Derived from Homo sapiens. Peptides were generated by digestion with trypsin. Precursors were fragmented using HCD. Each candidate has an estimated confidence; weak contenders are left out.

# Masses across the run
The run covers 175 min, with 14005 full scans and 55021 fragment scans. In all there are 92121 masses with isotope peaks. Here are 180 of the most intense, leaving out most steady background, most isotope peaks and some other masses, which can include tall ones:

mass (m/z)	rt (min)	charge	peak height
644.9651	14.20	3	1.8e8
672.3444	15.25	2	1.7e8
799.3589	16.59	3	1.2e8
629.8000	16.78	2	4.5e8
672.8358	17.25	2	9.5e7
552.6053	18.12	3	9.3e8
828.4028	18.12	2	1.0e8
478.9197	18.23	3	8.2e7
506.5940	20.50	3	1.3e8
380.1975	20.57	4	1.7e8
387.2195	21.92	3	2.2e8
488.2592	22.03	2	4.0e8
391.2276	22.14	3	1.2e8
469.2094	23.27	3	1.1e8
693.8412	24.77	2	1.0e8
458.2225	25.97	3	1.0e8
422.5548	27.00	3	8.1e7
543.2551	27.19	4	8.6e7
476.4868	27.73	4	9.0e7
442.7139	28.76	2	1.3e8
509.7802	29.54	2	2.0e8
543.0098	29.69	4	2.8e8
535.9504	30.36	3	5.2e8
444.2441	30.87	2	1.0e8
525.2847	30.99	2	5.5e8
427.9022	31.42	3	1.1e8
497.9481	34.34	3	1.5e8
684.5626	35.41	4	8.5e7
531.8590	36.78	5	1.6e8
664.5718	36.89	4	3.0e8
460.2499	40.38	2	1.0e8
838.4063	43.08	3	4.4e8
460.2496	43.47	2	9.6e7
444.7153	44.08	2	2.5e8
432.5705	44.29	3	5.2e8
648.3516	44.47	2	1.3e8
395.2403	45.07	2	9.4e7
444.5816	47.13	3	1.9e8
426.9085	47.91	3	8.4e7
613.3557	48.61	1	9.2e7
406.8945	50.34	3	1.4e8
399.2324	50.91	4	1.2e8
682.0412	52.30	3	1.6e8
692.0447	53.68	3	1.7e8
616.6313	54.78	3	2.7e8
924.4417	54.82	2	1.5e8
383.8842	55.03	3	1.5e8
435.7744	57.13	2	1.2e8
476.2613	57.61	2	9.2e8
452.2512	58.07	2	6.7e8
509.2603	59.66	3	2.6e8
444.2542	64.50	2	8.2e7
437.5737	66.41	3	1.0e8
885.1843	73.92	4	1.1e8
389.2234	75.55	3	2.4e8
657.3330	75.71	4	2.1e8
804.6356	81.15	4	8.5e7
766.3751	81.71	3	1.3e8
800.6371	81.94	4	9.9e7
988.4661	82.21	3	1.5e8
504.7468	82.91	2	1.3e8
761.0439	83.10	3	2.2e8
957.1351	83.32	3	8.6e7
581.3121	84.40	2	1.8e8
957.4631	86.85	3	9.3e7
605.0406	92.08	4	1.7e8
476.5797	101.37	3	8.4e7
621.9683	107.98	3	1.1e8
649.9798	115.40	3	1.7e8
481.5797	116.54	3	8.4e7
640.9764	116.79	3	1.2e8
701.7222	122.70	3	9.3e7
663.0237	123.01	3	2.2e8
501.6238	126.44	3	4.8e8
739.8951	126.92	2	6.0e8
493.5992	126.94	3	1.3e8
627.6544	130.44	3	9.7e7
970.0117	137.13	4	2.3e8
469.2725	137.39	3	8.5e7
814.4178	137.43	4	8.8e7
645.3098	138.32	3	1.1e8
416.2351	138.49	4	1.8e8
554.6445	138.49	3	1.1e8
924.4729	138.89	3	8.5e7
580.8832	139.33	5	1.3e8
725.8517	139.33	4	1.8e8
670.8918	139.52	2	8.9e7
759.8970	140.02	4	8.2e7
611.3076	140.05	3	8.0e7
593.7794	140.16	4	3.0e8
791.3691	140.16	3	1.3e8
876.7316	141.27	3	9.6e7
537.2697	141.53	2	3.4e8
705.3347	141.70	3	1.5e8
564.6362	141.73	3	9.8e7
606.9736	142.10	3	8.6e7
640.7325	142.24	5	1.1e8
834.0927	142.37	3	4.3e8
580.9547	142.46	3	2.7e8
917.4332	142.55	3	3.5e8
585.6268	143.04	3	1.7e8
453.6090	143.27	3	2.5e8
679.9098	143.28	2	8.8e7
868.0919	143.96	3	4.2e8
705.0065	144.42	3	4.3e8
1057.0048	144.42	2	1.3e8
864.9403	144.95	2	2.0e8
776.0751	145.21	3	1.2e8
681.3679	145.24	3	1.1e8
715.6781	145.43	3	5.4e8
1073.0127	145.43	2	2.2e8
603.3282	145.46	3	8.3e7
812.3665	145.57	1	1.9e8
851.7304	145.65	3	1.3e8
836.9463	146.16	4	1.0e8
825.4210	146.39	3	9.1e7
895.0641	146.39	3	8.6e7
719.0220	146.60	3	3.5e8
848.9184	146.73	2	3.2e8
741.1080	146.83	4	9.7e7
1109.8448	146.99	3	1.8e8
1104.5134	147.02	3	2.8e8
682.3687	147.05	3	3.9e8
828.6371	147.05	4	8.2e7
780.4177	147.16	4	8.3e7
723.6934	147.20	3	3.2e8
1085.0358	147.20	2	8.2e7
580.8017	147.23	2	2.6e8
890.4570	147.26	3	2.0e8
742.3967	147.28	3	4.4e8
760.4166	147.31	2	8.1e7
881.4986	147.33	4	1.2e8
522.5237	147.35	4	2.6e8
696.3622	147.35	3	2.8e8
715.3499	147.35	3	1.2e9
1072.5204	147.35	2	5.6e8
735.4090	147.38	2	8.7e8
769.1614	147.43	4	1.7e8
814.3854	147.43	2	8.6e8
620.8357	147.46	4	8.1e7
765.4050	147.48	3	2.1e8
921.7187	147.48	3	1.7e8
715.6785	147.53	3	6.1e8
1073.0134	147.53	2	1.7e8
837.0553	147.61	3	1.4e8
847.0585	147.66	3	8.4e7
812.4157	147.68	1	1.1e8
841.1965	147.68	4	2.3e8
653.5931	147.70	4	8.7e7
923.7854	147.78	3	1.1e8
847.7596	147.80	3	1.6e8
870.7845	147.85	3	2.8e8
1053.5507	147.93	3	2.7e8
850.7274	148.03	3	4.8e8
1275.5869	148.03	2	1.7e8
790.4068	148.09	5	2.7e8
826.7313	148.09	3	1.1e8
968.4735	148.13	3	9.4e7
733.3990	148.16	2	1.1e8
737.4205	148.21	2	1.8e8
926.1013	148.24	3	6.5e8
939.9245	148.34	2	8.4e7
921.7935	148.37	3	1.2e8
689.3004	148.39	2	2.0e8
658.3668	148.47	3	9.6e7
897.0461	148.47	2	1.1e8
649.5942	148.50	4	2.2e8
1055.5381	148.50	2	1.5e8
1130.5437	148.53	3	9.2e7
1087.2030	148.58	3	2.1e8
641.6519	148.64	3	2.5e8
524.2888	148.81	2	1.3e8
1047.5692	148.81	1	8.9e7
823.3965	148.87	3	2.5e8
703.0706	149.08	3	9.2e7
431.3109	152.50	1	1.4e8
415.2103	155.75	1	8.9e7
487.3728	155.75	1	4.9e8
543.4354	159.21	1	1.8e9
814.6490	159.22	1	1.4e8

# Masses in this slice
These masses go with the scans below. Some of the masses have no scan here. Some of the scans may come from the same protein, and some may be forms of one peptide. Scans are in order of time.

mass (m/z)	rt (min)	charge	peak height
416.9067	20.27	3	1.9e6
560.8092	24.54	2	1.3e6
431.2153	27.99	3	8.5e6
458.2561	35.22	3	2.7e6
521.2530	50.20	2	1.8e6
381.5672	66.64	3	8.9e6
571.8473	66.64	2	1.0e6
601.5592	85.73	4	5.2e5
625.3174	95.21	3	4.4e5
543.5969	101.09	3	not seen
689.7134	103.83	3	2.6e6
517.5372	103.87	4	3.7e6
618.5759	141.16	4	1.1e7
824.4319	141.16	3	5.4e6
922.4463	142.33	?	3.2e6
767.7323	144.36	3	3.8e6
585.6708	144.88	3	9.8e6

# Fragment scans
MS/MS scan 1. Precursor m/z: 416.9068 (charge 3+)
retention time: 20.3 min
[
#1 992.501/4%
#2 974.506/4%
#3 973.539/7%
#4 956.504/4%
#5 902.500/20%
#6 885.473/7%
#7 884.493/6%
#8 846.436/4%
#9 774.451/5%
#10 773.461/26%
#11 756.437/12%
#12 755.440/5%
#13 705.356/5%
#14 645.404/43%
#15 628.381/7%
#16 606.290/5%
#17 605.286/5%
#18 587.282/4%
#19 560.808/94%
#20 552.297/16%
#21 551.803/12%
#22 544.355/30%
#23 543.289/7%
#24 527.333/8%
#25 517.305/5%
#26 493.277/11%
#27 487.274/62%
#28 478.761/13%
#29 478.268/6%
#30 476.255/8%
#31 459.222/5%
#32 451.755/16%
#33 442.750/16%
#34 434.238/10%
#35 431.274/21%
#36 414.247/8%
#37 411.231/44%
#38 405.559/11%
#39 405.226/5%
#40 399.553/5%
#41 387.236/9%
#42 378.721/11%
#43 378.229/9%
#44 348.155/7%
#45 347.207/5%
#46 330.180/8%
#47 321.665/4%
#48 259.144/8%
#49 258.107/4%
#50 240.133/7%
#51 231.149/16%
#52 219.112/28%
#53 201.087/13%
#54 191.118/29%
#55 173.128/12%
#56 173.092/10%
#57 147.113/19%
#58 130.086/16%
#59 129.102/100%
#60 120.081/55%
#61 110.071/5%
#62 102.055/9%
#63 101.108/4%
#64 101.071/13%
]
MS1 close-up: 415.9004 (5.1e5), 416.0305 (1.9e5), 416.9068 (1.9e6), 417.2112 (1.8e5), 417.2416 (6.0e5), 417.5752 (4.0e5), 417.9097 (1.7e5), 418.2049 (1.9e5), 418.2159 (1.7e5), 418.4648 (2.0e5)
Ranking: {"KFAEQTLRQK": "99%"}
From: Plectin (PLEC, Q15149)
Ion assignments:
129.102,y1-H2O
560.808,y9(2+)
487.274,y8(2+)
120.081,immonium F
411.231,precursor-NH3(3+)
645.404,y5
544.355,y4
191.118,int FA-CO
219.112,int FA
773.461,y6
431.274,y3
902.500,y7
147.113,y1
442.750,y7-H2O(2+)
552.297,y9-NH3(2+)
130.086,y1-NH3
451.755,y7(2+)
101.071,immonium Q
201.087,int AE
756.437,y6-NH3
551.803,b9(2+)
378.721,y6-NH3(2+)
173.092,int AE-CO
387.236,y6(2+)
102.055,immonium E
378.229,y6-H2O(2+)
259.144,b2-NH3
527.333,y4-NH3
330.180,b3-NH3
414.247,y3-NH3
628.381,y5-NH3
543.289,b9-NH3(2+)
885.473,y7-NH3
973.539,y8
348.155,int FAE
478.268,y8-H2O(2+)
884.493,y7-H2O
459.222,b4-NH3
347.207,b3
705.356,b6
258.107,int EQ
101.108,a1
587.282,b5-NH3

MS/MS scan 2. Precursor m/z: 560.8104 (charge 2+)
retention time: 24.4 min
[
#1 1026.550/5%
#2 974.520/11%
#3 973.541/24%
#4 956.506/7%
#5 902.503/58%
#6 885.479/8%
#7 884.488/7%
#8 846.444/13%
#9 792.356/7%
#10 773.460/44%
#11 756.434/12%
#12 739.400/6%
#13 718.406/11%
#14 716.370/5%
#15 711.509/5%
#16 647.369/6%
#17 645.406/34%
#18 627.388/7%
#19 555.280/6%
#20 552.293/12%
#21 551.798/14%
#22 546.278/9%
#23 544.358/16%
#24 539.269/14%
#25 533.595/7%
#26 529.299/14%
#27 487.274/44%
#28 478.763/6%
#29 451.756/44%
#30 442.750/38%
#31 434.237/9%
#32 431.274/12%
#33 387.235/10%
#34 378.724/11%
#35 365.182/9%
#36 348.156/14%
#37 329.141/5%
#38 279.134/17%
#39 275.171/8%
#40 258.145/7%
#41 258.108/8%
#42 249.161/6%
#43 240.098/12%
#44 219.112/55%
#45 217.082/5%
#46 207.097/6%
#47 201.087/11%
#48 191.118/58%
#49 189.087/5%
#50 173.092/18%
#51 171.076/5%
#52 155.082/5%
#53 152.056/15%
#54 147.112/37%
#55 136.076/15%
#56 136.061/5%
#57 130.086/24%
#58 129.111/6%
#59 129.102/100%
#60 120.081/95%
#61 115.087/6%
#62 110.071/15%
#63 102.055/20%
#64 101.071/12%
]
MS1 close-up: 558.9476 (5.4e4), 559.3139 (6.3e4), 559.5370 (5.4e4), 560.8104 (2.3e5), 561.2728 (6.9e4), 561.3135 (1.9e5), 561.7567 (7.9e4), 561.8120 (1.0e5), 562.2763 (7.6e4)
Compared with scan 1, the neutral mass is about 128.09 Da lighter. Shared peaks include that scan's y4, y5, y6, y6(2+), y7, y7(2+), y8 and y8(2+). Shifted by that mass: scan 1's b3 to 219.112 (b2 here).
Ranking: {"FAEQTLRQK": "99%"}
From: Plectin (PLEC, Q15149)
Ion assignments:
129.102,y1-H2O
120.081,immonium F
902.503,y7
191.118,a2
219.112,b2
487.274,y8(2+)
773.460,y6
451.756,y7(2+)
442.750,y7-H2O(2+)
147.112,y1
645.406,y5
130.086,y1-NH3
973.541,y8
102.055,immonium E
173.092,int AE-CO
544.358,y4
551.798,precursor-H2O(2+)
348.156,b3
846.444,b7
240.098,int EQ-H2O
431.274,y3
552.293,precursor-NH3(2+)
756.434,y6-NH3
101.071,immonium Q
201.087,int AE
378.724,y6-NH3(2+)
387.235,y6(2+)
275.171,y2
258.108,int EQ
885.479,y7-NH3
627.388,y5-H2O
258.145,y2-NH3
884.488,y7-H2O
478.763,y8-NH3(2+)

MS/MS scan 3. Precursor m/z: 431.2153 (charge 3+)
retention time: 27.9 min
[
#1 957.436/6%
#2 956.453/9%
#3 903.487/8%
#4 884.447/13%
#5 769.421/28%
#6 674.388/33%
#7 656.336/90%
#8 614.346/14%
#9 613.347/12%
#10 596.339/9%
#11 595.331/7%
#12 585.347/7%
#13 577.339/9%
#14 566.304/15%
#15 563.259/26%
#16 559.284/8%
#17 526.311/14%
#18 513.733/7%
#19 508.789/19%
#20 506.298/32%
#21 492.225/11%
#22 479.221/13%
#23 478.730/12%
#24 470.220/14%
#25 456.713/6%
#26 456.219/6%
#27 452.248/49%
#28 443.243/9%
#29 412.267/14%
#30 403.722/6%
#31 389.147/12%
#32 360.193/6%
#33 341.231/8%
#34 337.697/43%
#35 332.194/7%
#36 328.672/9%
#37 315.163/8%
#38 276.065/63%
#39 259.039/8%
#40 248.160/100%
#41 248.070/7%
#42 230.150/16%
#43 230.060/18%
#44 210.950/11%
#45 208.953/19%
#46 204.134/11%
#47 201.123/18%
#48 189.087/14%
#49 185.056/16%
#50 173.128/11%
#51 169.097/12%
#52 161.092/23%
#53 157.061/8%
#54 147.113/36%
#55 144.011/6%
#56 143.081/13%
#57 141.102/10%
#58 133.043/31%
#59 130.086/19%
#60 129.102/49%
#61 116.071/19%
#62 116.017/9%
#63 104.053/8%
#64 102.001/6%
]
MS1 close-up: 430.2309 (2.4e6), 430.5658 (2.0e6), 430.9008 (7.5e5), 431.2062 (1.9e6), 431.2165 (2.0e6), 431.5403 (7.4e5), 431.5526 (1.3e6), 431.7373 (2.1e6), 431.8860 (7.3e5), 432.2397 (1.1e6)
Ranking: {"C[Carbamidomethyl]DLPSRTVDTK": "99%"}
From: GTPase KRas (KRAS, P01116)
Ion assignments:
248.160,y2
656.336,int PSRTVD
276.065,b2
452.248,y8(2+)
129.102,y1-H2O
147.113,y1
133.043,a1
130.086,y1-NH3
508.789,y9(2+)
116.071,y2-NH3(2+)
230.150,y2-H2O
566.304,y10(2+)
389.147,b3
443.243,y8-H2O(2+)
903.487,y8
513.733,b9-H2O(2+)
248.070,a2
403.722,y7(2+)
456.713,b8-NH3(2+)
456.219,b8-H2O(2+)

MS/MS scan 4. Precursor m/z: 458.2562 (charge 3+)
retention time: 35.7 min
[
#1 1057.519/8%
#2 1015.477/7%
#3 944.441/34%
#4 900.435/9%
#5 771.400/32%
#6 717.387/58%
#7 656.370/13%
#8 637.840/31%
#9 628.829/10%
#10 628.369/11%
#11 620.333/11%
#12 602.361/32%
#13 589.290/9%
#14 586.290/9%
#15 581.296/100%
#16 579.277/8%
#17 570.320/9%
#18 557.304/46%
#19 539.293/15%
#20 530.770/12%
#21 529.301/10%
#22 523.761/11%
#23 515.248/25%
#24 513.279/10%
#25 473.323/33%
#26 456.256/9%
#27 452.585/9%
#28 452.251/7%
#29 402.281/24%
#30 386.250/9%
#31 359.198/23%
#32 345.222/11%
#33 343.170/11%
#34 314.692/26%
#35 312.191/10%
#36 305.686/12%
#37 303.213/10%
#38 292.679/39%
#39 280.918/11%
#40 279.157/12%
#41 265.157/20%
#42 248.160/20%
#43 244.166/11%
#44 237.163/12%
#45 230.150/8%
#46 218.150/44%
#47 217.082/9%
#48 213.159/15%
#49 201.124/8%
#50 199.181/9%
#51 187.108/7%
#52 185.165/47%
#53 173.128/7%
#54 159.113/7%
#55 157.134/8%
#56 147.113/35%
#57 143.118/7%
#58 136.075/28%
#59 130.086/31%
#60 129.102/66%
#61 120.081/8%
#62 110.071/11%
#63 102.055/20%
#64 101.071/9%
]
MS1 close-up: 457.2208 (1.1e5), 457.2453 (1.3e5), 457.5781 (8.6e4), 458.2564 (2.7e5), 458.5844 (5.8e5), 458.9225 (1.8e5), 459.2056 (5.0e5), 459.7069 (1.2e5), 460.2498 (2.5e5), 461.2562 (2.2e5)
Ranking: {"GERLTVDEAVRK": "99%"}
From: Plectin (PLEC, Q15149)
Ion assignments:
129.102,y1-H2O
717.387,y6
557.304,b5
292.679,y5-H2O(2+)
147.113,y1
473.323,y4
602.361,y5
771.400,b7
130.086,y1-NH3
402.281,y3
359.198,y6(2+)
102.055,immonium E
539.293,b5-H2O
656.370,b6
279.157,b5(2+)
237.163,y4(2+)
343.170,b3
303.213,y2
452.585,precursor-NH3(3+)
456.256,b4
900.435,b8
452.251,precursor-H2O(3+)

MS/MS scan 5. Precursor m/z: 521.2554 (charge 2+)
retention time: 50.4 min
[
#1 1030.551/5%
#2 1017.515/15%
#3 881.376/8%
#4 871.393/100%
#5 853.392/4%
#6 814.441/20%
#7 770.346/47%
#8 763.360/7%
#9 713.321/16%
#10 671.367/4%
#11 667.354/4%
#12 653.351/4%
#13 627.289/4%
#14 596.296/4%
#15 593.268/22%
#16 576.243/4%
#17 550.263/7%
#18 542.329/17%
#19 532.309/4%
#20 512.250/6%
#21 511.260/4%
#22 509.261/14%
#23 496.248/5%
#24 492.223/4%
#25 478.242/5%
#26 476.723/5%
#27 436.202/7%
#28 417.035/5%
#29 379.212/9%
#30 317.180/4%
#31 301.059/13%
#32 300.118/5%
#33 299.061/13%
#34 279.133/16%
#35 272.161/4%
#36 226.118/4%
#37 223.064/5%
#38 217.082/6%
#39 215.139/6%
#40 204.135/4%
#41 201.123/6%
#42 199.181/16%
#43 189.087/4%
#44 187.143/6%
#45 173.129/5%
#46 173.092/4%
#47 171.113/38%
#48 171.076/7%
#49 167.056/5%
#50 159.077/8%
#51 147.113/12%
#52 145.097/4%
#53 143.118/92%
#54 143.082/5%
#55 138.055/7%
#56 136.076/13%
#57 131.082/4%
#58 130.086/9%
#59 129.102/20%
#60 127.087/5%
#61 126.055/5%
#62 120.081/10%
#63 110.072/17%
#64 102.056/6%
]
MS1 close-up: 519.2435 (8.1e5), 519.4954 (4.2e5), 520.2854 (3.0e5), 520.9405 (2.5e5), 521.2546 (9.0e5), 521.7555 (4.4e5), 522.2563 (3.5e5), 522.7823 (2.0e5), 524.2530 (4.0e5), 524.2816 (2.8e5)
Ranking: {"AVTGYRDPY": "95%"}
From: Plectin (PLEC, Q15149)
Ion assignments:
871.393,y7
143.118,a2
770.346,y6
171.113,b2
713.321,y5
279.133,y2
136.076,immonium Y
159.077,int TG
550.263,y4
763.360,b7
436.202,y7(2+)
512.250,precursor-H2O(2+)
201.123,int VT
173.129,int VT-CO
478.242,int TGYR
476.723,y8-H2O(2+)
272.161,b3
853.392,y7-H2O
492.223,int GYRD
131.082,int TG-CO

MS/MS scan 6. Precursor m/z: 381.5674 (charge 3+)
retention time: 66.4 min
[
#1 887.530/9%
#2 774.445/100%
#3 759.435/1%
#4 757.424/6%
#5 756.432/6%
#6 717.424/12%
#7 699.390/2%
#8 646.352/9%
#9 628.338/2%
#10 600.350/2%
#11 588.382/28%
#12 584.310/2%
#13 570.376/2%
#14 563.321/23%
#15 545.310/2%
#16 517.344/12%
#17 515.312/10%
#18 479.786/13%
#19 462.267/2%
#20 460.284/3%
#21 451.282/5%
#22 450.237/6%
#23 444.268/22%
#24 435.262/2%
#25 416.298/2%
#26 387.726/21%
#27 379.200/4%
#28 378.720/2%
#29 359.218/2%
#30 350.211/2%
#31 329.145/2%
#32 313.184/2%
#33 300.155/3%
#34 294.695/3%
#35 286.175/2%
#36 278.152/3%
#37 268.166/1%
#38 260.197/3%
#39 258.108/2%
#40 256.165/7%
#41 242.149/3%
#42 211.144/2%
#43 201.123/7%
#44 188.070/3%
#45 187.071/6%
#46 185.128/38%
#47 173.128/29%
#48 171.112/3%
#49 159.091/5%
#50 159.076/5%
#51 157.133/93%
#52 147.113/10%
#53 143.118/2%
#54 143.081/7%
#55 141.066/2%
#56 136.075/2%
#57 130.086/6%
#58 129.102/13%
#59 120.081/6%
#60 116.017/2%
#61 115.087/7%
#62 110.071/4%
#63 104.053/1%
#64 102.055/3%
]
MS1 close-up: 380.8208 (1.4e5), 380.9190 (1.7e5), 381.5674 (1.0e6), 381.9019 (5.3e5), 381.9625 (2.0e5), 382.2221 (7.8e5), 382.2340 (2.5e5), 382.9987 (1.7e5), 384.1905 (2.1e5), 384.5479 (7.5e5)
Ranking: {"LAAIGEATRLK": "99%"}
From: Plectin (PLEC, Q15149)
Ion assignments:
774.445,y7
157.133,a2
185.128,b2
588.382,y5
444.268,y8(2+)
387.726,y7(2+)
479.786,y9(2+)
129.102,y1-H2O
517.344,y4
717.424,y6
147.113,y1
887.530,y8
256.165,b3
115.087,int AA-CO
143.081,int AA
757.424,y7-NH3
130.086,y1-NH3
756.432,y7-H2O
187.071,int GE
159.076,int GE-CO
242.149,int AIG
171.112,int IG
102.055,immonium E
294.695,y5(2+)
260.197,y2
300.155,int IGE
350.211,y6-H2O(2+)
416.298,y3
258.108,int GEA
313.184,int AAIG
143.118,int IG-CO
435.262,y8-H2O(2+)
570.376,y5-H2O
378.720,y7-H2O(2+)
359.218,y6(2+)

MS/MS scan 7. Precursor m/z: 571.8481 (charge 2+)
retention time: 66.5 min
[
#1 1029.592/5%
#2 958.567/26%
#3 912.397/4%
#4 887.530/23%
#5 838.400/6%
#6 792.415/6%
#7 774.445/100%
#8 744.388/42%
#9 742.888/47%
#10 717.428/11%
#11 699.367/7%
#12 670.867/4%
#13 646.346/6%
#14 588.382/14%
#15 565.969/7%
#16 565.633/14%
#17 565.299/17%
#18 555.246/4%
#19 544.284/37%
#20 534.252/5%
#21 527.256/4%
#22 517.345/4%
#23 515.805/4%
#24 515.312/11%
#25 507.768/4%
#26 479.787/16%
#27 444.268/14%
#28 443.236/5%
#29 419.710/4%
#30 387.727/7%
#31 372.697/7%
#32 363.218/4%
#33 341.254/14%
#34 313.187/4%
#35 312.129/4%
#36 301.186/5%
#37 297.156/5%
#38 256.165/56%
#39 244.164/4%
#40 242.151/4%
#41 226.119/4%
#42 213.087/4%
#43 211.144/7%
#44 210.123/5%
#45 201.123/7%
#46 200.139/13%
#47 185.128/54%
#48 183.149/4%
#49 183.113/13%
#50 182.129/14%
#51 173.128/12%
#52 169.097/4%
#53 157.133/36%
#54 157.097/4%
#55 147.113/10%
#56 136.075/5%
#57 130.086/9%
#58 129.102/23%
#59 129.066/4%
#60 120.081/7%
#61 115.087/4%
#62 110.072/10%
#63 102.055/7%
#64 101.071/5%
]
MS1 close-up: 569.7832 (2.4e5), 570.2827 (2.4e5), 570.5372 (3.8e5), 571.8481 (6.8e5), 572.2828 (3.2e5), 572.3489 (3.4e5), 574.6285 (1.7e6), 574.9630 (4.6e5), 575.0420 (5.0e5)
The same neutral mass as scan 6, in a different charge state and at about the same time. Recurring here: that scan's y4, y5, y6, y7, y7(2+), y8, y8(2+) and y9(2+).
Ranking: {"LAAIGEATRLK": "99%"}
From: Plectin (PLEC, Q15149)
Ion assignments:
774.445,y7
256.165,b3
185.128,b2
157.133,a2
958.567,y9
887.530,y8
129.102,y1-H2O
479.787,y9(2+)
588.382,y5
444.268,y8(2+)
717.428,y6
147.113,y1
130.086,y1-NH3
102.055,immonium E
387.727,y7(2+)
517.345,y4
242.151,int AIG
313.187,int AAIG

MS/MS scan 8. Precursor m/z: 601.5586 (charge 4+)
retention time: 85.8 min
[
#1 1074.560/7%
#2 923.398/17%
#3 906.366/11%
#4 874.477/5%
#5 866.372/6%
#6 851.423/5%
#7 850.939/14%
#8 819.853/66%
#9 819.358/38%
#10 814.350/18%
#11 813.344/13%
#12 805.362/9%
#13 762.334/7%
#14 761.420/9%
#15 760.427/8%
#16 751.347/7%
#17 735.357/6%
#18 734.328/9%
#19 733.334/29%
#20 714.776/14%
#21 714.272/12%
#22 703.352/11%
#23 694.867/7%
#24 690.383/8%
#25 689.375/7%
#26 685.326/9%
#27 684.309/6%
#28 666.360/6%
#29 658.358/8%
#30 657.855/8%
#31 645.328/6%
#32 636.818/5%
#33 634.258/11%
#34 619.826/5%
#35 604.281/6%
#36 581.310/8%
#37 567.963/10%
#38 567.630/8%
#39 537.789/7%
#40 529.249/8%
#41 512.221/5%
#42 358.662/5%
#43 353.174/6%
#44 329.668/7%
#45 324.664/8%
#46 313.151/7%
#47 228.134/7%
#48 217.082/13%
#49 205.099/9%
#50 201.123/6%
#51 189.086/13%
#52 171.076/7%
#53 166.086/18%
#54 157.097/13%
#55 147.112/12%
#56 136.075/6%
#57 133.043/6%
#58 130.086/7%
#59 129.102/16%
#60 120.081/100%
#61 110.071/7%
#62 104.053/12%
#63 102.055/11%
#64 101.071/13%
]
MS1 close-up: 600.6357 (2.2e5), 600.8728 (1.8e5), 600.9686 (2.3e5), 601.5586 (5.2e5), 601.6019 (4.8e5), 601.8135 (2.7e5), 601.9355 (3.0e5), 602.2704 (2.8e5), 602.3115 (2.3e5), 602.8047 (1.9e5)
Ranking: {"GPHSPQVPSQVQSPMTSRLNAGK": "90%"}
From: Signal-induced proliferation-associated 1-like protein 1 (SIPA1L1, O43166)
Ion assignments:
129.102,y1-H2O
850.939,y16(2+)
101.071,immonium Q
147.112,y1
104.053,immonium M
703.352,b7
567.963,y16(3+)+i
581.310,y11(2+)
567.630,y16(3+)
1074.560,y10
537.789,y10(2+)
110.071,immonium H
130.086,y1-NH3
694.867,y13(2+)
604.281,b6
645.328,y12(2+)
636.818,y12-NH3(2+)

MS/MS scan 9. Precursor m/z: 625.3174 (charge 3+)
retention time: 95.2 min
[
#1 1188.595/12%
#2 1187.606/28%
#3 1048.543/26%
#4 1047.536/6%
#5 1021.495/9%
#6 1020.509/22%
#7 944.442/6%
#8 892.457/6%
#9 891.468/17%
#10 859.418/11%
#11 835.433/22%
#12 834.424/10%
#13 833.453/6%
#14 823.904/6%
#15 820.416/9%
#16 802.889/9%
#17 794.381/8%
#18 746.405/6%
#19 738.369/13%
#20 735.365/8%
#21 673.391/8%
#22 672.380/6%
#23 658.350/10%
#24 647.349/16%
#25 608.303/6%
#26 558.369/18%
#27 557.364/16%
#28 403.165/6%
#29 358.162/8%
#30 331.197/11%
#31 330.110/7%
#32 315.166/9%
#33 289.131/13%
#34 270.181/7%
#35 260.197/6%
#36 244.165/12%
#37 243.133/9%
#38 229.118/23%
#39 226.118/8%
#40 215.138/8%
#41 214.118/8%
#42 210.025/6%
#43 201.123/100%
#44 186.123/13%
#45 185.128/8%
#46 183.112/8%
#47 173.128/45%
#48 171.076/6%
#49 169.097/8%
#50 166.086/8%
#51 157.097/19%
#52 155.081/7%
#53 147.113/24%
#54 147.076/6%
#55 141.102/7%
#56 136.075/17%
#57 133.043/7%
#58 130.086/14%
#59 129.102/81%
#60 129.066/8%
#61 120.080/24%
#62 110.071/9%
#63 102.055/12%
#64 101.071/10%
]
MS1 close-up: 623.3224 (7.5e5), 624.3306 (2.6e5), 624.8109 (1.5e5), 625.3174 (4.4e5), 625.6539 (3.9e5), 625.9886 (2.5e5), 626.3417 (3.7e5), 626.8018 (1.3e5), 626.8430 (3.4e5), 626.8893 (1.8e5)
Ranking: {"GVLEC[Carbamidomethyl]KPGEASVFQQPK": "99%"}
From: Exocyst complex component 2 (EXOC2, Q96KP1)
Ion assignments:
129.102,a2
1187.606,y11
147.113,y1
120.080,immonium F
157.097,b2
647.349,y5
130.086,y1-NH3
738.369,y13(2+)
244.165,y2
102.055,immonium E
859.418,y15(2+)
658.350,y12(2+)
101.071,immonium Q
802.889,y14(2+)
794.381,y14-NH3(2+)
133.043,immonium C(cam)
270.181,b3
403.165,int LEC[Carbamidomethyl]
833.453,y7

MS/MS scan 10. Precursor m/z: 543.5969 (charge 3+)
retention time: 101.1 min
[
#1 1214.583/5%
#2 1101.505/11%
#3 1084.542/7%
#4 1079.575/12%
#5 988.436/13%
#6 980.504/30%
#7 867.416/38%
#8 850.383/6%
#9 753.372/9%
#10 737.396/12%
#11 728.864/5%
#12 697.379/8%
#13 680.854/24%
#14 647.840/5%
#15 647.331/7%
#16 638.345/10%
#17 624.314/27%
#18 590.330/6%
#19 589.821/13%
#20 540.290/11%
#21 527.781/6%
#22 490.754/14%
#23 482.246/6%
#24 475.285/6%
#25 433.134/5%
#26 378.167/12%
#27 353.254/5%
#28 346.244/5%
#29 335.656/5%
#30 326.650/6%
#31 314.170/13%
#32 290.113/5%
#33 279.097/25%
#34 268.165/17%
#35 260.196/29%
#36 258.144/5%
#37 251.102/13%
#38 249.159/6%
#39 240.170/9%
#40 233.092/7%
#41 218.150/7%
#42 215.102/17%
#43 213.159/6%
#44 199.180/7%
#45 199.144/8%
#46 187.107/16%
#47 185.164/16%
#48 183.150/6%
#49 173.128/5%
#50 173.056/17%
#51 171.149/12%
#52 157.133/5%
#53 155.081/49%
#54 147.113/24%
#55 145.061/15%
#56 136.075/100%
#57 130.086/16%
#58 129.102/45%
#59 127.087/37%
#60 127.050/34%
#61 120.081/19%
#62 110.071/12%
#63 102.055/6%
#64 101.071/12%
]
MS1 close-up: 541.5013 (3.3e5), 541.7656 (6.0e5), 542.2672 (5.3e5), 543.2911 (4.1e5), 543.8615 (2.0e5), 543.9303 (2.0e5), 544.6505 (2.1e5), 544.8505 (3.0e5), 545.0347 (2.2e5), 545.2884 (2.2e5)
Ranking: {"GDYDVVINDYEKAK": "99%"}
From: Exocyst complex component 2 (EXOC2, Q96KP1)
Ion assignments:
136.075,immonium Y
129.102,y1-H2O
867.416,y7
980.504,y8
147.113,y1
173.056,b2
130.086,y1-NH3
145.061,a2
490.754,y8(2+)
314.170,int DVV
589.821,y10(2+)
1079.575,y9
378.167,int YDV
540.290,y9(2+)
638.345,y5
753.372,y6
218.150,y2
647.331,y11(2+)
475.285,y4
102.055,immonium E
850.383,y7-NH3
482.246,y8-NH3(2+)
346.244,y3
433.134,b4-H2O
728.864,y12(2+)

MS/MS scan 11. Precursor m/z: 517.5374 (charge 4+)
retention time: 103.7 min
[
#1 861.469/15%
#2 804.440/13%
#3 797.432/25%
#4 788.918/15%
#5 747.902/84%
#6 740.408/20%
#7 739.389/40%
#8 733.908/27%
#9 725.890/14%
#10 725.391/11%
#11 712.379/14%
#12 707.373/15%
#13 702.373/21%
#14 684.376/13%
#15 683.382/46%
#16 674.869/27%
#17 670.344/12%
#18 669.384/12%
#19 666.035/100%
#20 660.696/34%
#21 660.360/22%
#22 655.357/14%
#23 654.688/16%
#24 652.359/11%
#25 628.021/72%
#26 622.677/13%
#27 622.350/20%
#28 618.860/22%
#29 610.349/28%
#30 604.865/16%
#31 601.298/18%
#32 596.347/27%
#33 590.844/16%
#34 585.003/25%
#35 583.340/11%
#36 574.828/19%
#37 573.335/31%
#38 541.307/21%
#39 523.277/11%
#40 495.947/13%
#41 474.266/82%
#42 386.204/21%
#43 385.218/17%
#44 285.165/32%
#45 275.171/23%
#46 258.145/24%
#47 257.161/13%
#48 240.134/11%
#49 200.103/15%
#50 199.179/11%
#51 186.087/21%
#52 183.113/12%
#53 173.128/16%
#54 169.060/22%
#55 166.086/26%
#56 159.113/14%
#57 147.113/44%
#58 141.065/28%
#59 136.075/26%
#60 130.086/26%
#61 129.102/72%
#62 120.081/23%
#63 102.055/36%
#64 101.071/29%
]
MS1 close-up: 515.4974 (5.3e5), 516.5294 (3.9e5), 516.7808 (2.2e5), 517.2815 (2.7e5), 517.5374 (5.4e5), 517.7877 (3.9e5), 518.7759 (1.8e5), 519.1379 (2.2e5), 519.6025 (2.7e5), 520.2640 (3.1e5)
Ranking: {"ANEALRLRLQAEEVAQQK": "99%"}
From: Plectin (PLEC, Q15149)
Ion assignments:
666.035,y17(3+)
747.902,b13(2+)
474.266,y4
129.102,y1-H2O
628.021,y16(3+)
683.382,b12(2+)
147.113,y1
739.389,b13-NH3(2+)
102.055,immonium E
573.335,y5
101.071,immonium Q
610.349,b11-NH3(2+)
674.869,b12-NH3(2+)
130.086,y1-NH3
797.432,b14(2+)
585.003,y15(3+)
258.145,y2-NH3
275.171,y2
169.060,b2-NH3
618.860,b11(2+)
386.204,y3-NH3
186.087,b2
702.373,y6
574.828,b10-NH3(2+)
385.218,y3-H2O
200.103,int QA
788.918,b14-NH3(2+)
655.357,b6
257.161,y2-H2O
583.340,b10(2+)

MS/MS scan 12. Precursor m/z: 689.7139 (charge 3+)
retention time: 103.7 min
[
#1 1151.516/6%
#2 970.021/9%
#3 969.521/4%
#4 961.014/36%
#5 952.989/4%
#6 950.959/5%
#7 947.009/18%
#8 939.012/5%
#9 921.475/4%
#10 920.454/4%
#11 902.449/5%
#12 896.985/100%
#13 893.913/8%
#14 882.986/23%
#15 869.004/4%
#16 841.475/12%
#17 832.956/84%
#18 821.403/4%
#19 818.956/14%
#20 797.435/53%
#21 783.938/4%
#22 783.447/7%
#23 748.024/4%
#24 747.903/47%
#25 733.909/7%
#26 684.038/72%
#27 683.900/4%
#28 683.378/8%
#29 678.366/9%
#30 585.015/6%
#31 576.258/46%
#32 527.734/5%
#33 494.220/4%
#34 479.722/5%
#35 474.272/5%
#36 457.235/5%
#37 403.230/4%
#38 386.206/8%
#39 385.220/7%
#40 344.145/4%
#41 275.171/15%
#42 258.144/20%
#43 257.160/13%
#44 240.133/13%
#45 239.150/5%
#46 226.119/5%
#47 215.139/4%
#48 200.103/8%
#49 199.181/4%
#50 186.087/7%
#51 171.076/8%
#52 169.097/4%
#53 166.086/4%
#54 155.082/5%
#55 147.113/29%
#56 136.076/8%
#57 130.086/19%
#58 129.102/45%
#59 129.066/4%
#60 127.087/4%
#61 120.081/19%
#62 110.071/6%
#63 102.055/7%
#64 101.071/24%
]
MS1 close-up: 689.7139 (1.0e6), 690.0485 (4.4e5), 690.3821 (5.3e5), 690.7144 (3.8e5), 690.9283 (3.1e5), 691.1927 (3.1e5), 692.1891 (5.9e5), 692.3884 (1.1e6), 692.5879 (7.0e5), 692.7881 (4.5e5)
The same neutral mass as scan 11, at another charge and at about the same time. The peaks in common include that scan's b2, b12(2+), b13(2+), b14(2+), y1, y2 and y4.
Ranking: {"ANEALRLRLQAEEVAQQK": "99%"}
From: Plectin (PLEC, Q15149)
Ion assignments:
896.985,b16(2+)
832.956,b15(2+)
684.038,precursor-NH3(3+)
797.435,b14(2+)
747.903,b13(2+)
129.102,y1-H2O
961.014,b17(2+)
147.113,y1
101.071,immonium Q
258.144,y2-NH3
130.086,y1-NH3
275.171,y2
257.160,y2-H2O
841.475,y14(2+)
386.206,y3-NH3
200.103,int QA
683.378,b12(2+)
385.220,y3-H2O
186.087,b2
102.055,immonium E
457.235,y4-NH3
902.449,y8
474.272,y4
403.230,y3

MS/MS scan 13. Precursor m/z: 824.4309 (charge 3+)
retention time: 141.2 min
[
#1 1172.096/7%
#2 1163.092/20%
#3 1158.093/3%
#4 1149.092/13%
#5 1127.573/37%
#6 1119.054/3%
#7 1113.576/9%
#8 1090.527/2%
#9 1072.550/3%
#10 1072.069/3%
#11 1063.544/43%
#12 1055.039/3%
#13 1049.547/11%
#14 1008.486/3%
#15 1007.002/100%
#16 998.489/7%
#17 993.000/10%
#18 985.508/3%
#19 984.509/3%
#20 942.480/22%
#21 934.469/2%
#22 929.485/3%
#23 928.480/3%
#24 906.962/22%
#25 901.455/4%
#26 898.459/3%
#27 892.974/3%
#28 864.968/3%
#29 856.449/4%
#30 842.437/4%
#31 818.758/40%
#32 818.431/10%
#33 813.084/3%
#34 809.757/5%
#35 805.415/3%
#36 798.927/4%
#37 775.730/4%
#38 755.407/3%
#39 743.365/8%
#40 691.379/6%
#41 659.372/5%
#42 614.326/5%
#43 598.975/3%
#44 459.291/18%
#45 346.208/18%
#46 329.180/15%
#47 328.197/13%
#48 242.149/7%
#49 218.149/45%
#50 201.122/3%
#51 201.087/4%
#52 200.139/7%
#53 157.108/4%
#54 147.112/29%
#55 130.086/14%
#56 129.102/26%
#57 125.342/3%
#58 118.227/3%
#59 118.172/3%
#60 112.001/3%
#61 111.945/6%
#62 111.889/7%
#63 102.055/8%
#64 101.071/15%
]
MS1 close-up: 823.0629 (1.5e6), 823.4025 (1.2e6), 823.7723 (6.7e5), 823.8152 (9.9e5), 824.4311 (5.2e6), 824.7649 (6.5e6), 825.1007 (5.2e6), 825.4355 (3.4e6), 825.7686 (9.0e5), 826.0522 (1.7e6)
Ranking: {"RSIQEELQQLRQSSEAEIQAK": "99%"}
From: Plectin (PLEC, Q15149)
Ion assignments:
1007.002,b17(2+)
218.149,y2
1063.544,b18(2+)
818.758,precursor-NH3(3+)
1127.573,b19(2+)
147.112,y1
129.102,y1-H2O
906.962,b15(2+)
942.480,b16(2+)
1163.092,b20(2+)
346.208,y3
459.291,y4
329.180,y3-NH3
101.071,immonium Q
130.086,y1-NH3
328.197,y3-H2O
1149.092,y20-H2O(2+)
818.431,precursor-H2O(3+)
743.365,b6
102.055,immonium E
242.149,int IQ
200.139,y2-H2O
998.489,b17-NH3(2+)
691.379,b11(2+)
659.372,y6
614.326,b5
201.087,int EA
798.927,b13(2+)
842.437,b14(2+)
856.449,b7
985.508,b8+i
864.968,y15(2+)
1055.039,b18-NH3(2+)
1158.093,y20(2+)
755.407,b12(2+)
984.509,b8
929.485,y16(2+)
201.122,y2-NH3
1119.054,b19-NH3(2+)
1090.527,y10

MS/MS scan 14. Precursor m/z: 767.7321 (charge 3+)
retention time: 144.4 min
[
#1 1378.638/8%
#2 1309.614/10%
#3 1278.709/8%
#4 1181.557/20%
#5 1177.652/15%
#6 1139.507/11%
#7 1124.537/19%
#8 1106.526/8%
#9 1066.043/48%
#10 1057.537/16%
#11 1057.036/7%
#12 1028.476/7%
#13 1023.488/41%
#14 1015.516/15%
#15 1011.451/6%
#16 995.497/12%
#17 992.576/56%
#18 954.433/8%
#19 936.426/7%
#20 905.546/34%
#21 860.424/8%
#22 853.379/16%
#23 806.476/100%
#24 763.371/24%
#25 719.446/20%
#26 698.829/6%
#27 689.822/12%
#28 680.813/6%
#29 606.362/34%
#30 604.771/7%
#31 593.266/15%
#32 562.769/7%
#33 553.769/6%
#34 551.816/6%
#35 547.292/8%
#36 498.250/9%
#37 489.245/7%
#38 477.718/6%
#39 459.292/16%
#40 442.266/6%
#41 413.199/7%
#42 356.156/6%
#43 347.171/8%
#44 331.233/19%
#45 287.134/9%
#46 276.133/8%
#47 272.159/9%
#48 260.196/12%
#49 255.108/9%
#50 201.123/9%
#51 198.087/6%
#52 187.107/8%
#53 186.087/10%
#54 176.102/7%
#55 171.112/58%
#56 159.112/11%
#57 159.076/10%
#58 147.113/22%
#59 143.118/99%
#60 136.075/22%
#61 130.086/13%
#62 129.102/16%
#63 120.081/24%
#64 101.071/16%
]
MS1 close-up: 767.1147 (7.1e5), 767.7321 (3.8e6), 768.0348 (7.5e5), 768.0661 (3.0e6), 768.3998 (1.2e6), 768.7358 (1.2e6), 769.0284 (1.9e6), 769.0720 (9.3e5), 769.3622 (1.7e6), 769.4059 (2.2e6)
Relative to scan 5, this peptide measures about 1259.68 Da heavier. Recurring here: that scan's b2, b3 and b7. Shifted by that mass, divided by the ion's charge: scan 5's y7(2+) to 1066.043 (y19(2+) here).
Ranking: {"AVTGYRDPYTGQSVSLFQALK": "99%"}
From: Plectin (PLEC, Q15149)
Ion assignments:
806.476,y7
143.118,a2
171.112,b2
992.576,y9
1066.043,y19(2+)
1023.488,b9
905.546,y8
606.362,y5
763.371,b7
120.081,immonium F
136.075,immonium Y
147.113,y1
1181.557,b11
719.446,y6
331.233,y3
1124.537,b10
101.071,immonium Q
1057.537,y19-NH3(2+)
129.102,y1-H2O
459.292,y4
1015.516,y18(2+)
1177.652,y11
130.086,y1-NH3
689.822,b13-H2O(2+)
260.196,y2
995.497,a9
159.112,int SV-CO
159.076,int TG
186.087,int GQ
1309.614,b12
272.159,b3
201.123,int VT
287.134,int TGQ
187.107,int SV
1106.526,b10-H2O
860.424,b8
347.171,int FQA
1278.709,y12
276.133,int FQ
1378.638,b13-H2O
1057.036,y19-H2O(2+)
562.769,b10(2+)
551.816,y10-H2O(2+)
442.266,y4-NH3
553.769,b10-H2O(2+)
698.829,b13(2+)

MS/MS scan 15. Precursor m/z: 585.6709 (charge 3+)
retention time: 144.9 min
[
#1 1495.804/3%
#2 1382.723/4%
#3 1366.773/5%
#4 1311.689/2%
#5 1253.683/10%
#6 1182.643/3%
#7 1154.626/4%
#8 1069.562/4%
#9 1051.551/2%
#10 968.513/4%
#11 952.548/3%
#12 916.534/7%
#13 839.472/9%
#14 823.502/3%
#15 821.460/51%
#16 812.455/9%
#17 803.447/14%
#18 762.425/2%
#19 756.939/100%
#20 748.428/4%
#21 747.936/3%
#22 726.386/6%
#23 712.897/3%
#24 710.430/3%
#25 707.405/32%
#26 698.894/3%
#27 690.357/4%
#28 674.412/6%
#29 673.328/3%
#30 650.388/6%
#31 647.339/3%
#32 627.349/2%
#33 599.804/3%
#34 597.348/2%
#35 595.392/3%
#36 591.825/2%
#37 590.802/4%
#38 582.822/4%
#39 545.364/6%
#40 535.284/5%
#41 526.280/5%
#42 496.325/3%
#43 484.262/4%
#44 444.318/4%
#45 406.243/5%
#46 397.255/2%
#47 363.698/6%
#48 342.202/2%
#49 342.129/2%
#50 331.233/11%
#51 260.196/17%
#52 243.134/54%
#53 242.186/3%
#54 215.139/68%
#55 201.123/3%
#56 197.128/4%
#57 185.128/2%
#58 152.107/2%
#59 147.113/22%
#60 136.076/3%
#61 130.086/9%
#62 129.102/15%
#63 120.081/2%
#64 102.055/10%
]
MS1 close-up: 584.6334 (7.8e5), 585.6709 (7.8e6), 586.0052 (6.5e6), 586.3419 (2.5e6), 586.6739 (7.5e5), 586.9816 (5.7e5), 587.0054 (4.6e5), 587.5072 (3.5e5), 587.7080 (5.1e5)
Ranking: {"LEVNNRIIEETLALK": "99%"}
From: Actin-related protein 2/3 complex subunit 2 (ARPC2, O15144)
Ion assignments:
756.939,y13(2+)
215.139,a2
243.134,b2
821.460,y14(2+)
707.405,y12(2+)
147.113,y1
260.196,y2
129.102,y1-H2O
803.447,y7
331.233,y3
102.055,immonium E
839.472,b7
812.455,y14-H2O(2+)
130.086,y1-NH3
916.534,y8
363.698,b6(2+)
726.386,b6
650.388,y11(2+)
674.412,y6
545.364,y5
748.428,y13-NH3(2+)
444.318,y4
484.262,int VNNR
747.936,y13-H2O(2+)
242.186,y2-H2O
952.548,b8
647.339,b11-H2O(2+)
698.894,y12-NH3(2+)
1495.804,b13
1311.689,b11
342.202,b3
185.128,int LA

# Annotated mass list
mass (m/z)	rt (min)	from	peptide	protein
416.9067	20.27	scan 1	KFAEQTLRQK	PLEC
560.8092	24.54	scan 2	FAEQTLRQK	PLEC
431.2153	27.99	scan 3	C[Carbamidomethyl]DLPSRTVDTK	KRAS
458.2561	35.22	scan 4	GERLTVDEAVRK	PLEC
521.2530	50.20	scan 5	AVTGYRDPY	PLEC
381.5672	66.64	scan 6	LAAIGEATRLK	PLEC
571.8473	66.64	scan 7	LAAIGEATRLK	PLEC
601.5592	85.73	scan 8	GPHSPQVPSQVQSPMTSRLNAGK	SIPA1L1
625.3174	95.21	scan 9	GVLEC[Carbamidomethyl]KPGEASVFQQPK	EXOC2
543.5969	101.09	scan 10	GDYDVVINDYEKAK	EXOC2
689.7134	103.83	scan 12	ANEALRLRLQAEEVAQQK	PLEC
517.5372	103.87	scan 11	ANEALRLRLQAEEVAQQK	PLEC
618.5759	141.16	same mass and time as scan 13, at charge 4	RSIQEELQQLRQSSEAEIQAK	PLEC
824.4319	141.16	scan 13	RSIQEELQQLRQSSEAEIQAK	PLEC
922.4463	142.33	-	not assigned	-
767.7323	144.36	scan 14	AVTGYRDPYTGQSVSLFQALK	PLEC
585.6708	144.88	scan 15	LEVNNRIIEETLALK	ARPC2

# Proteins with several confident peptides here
- Scans 1, 2, 4, 5, 6, 7, 11, 12, 13 and 14: 8 peptides of Plectin (PLEC, Q15149). These scans cover residues 1553-1573, 1775-1792, 1976-1986, 2309-2318, 3238-3258 and 3876-3887 of its 4684 residues.
- Scans 9 and 10: 2 peptides of Exocyst complex component 2 (EXOC2, Q96KP1). These scans cover residues 297-310 and 634-650 of its 924 residues.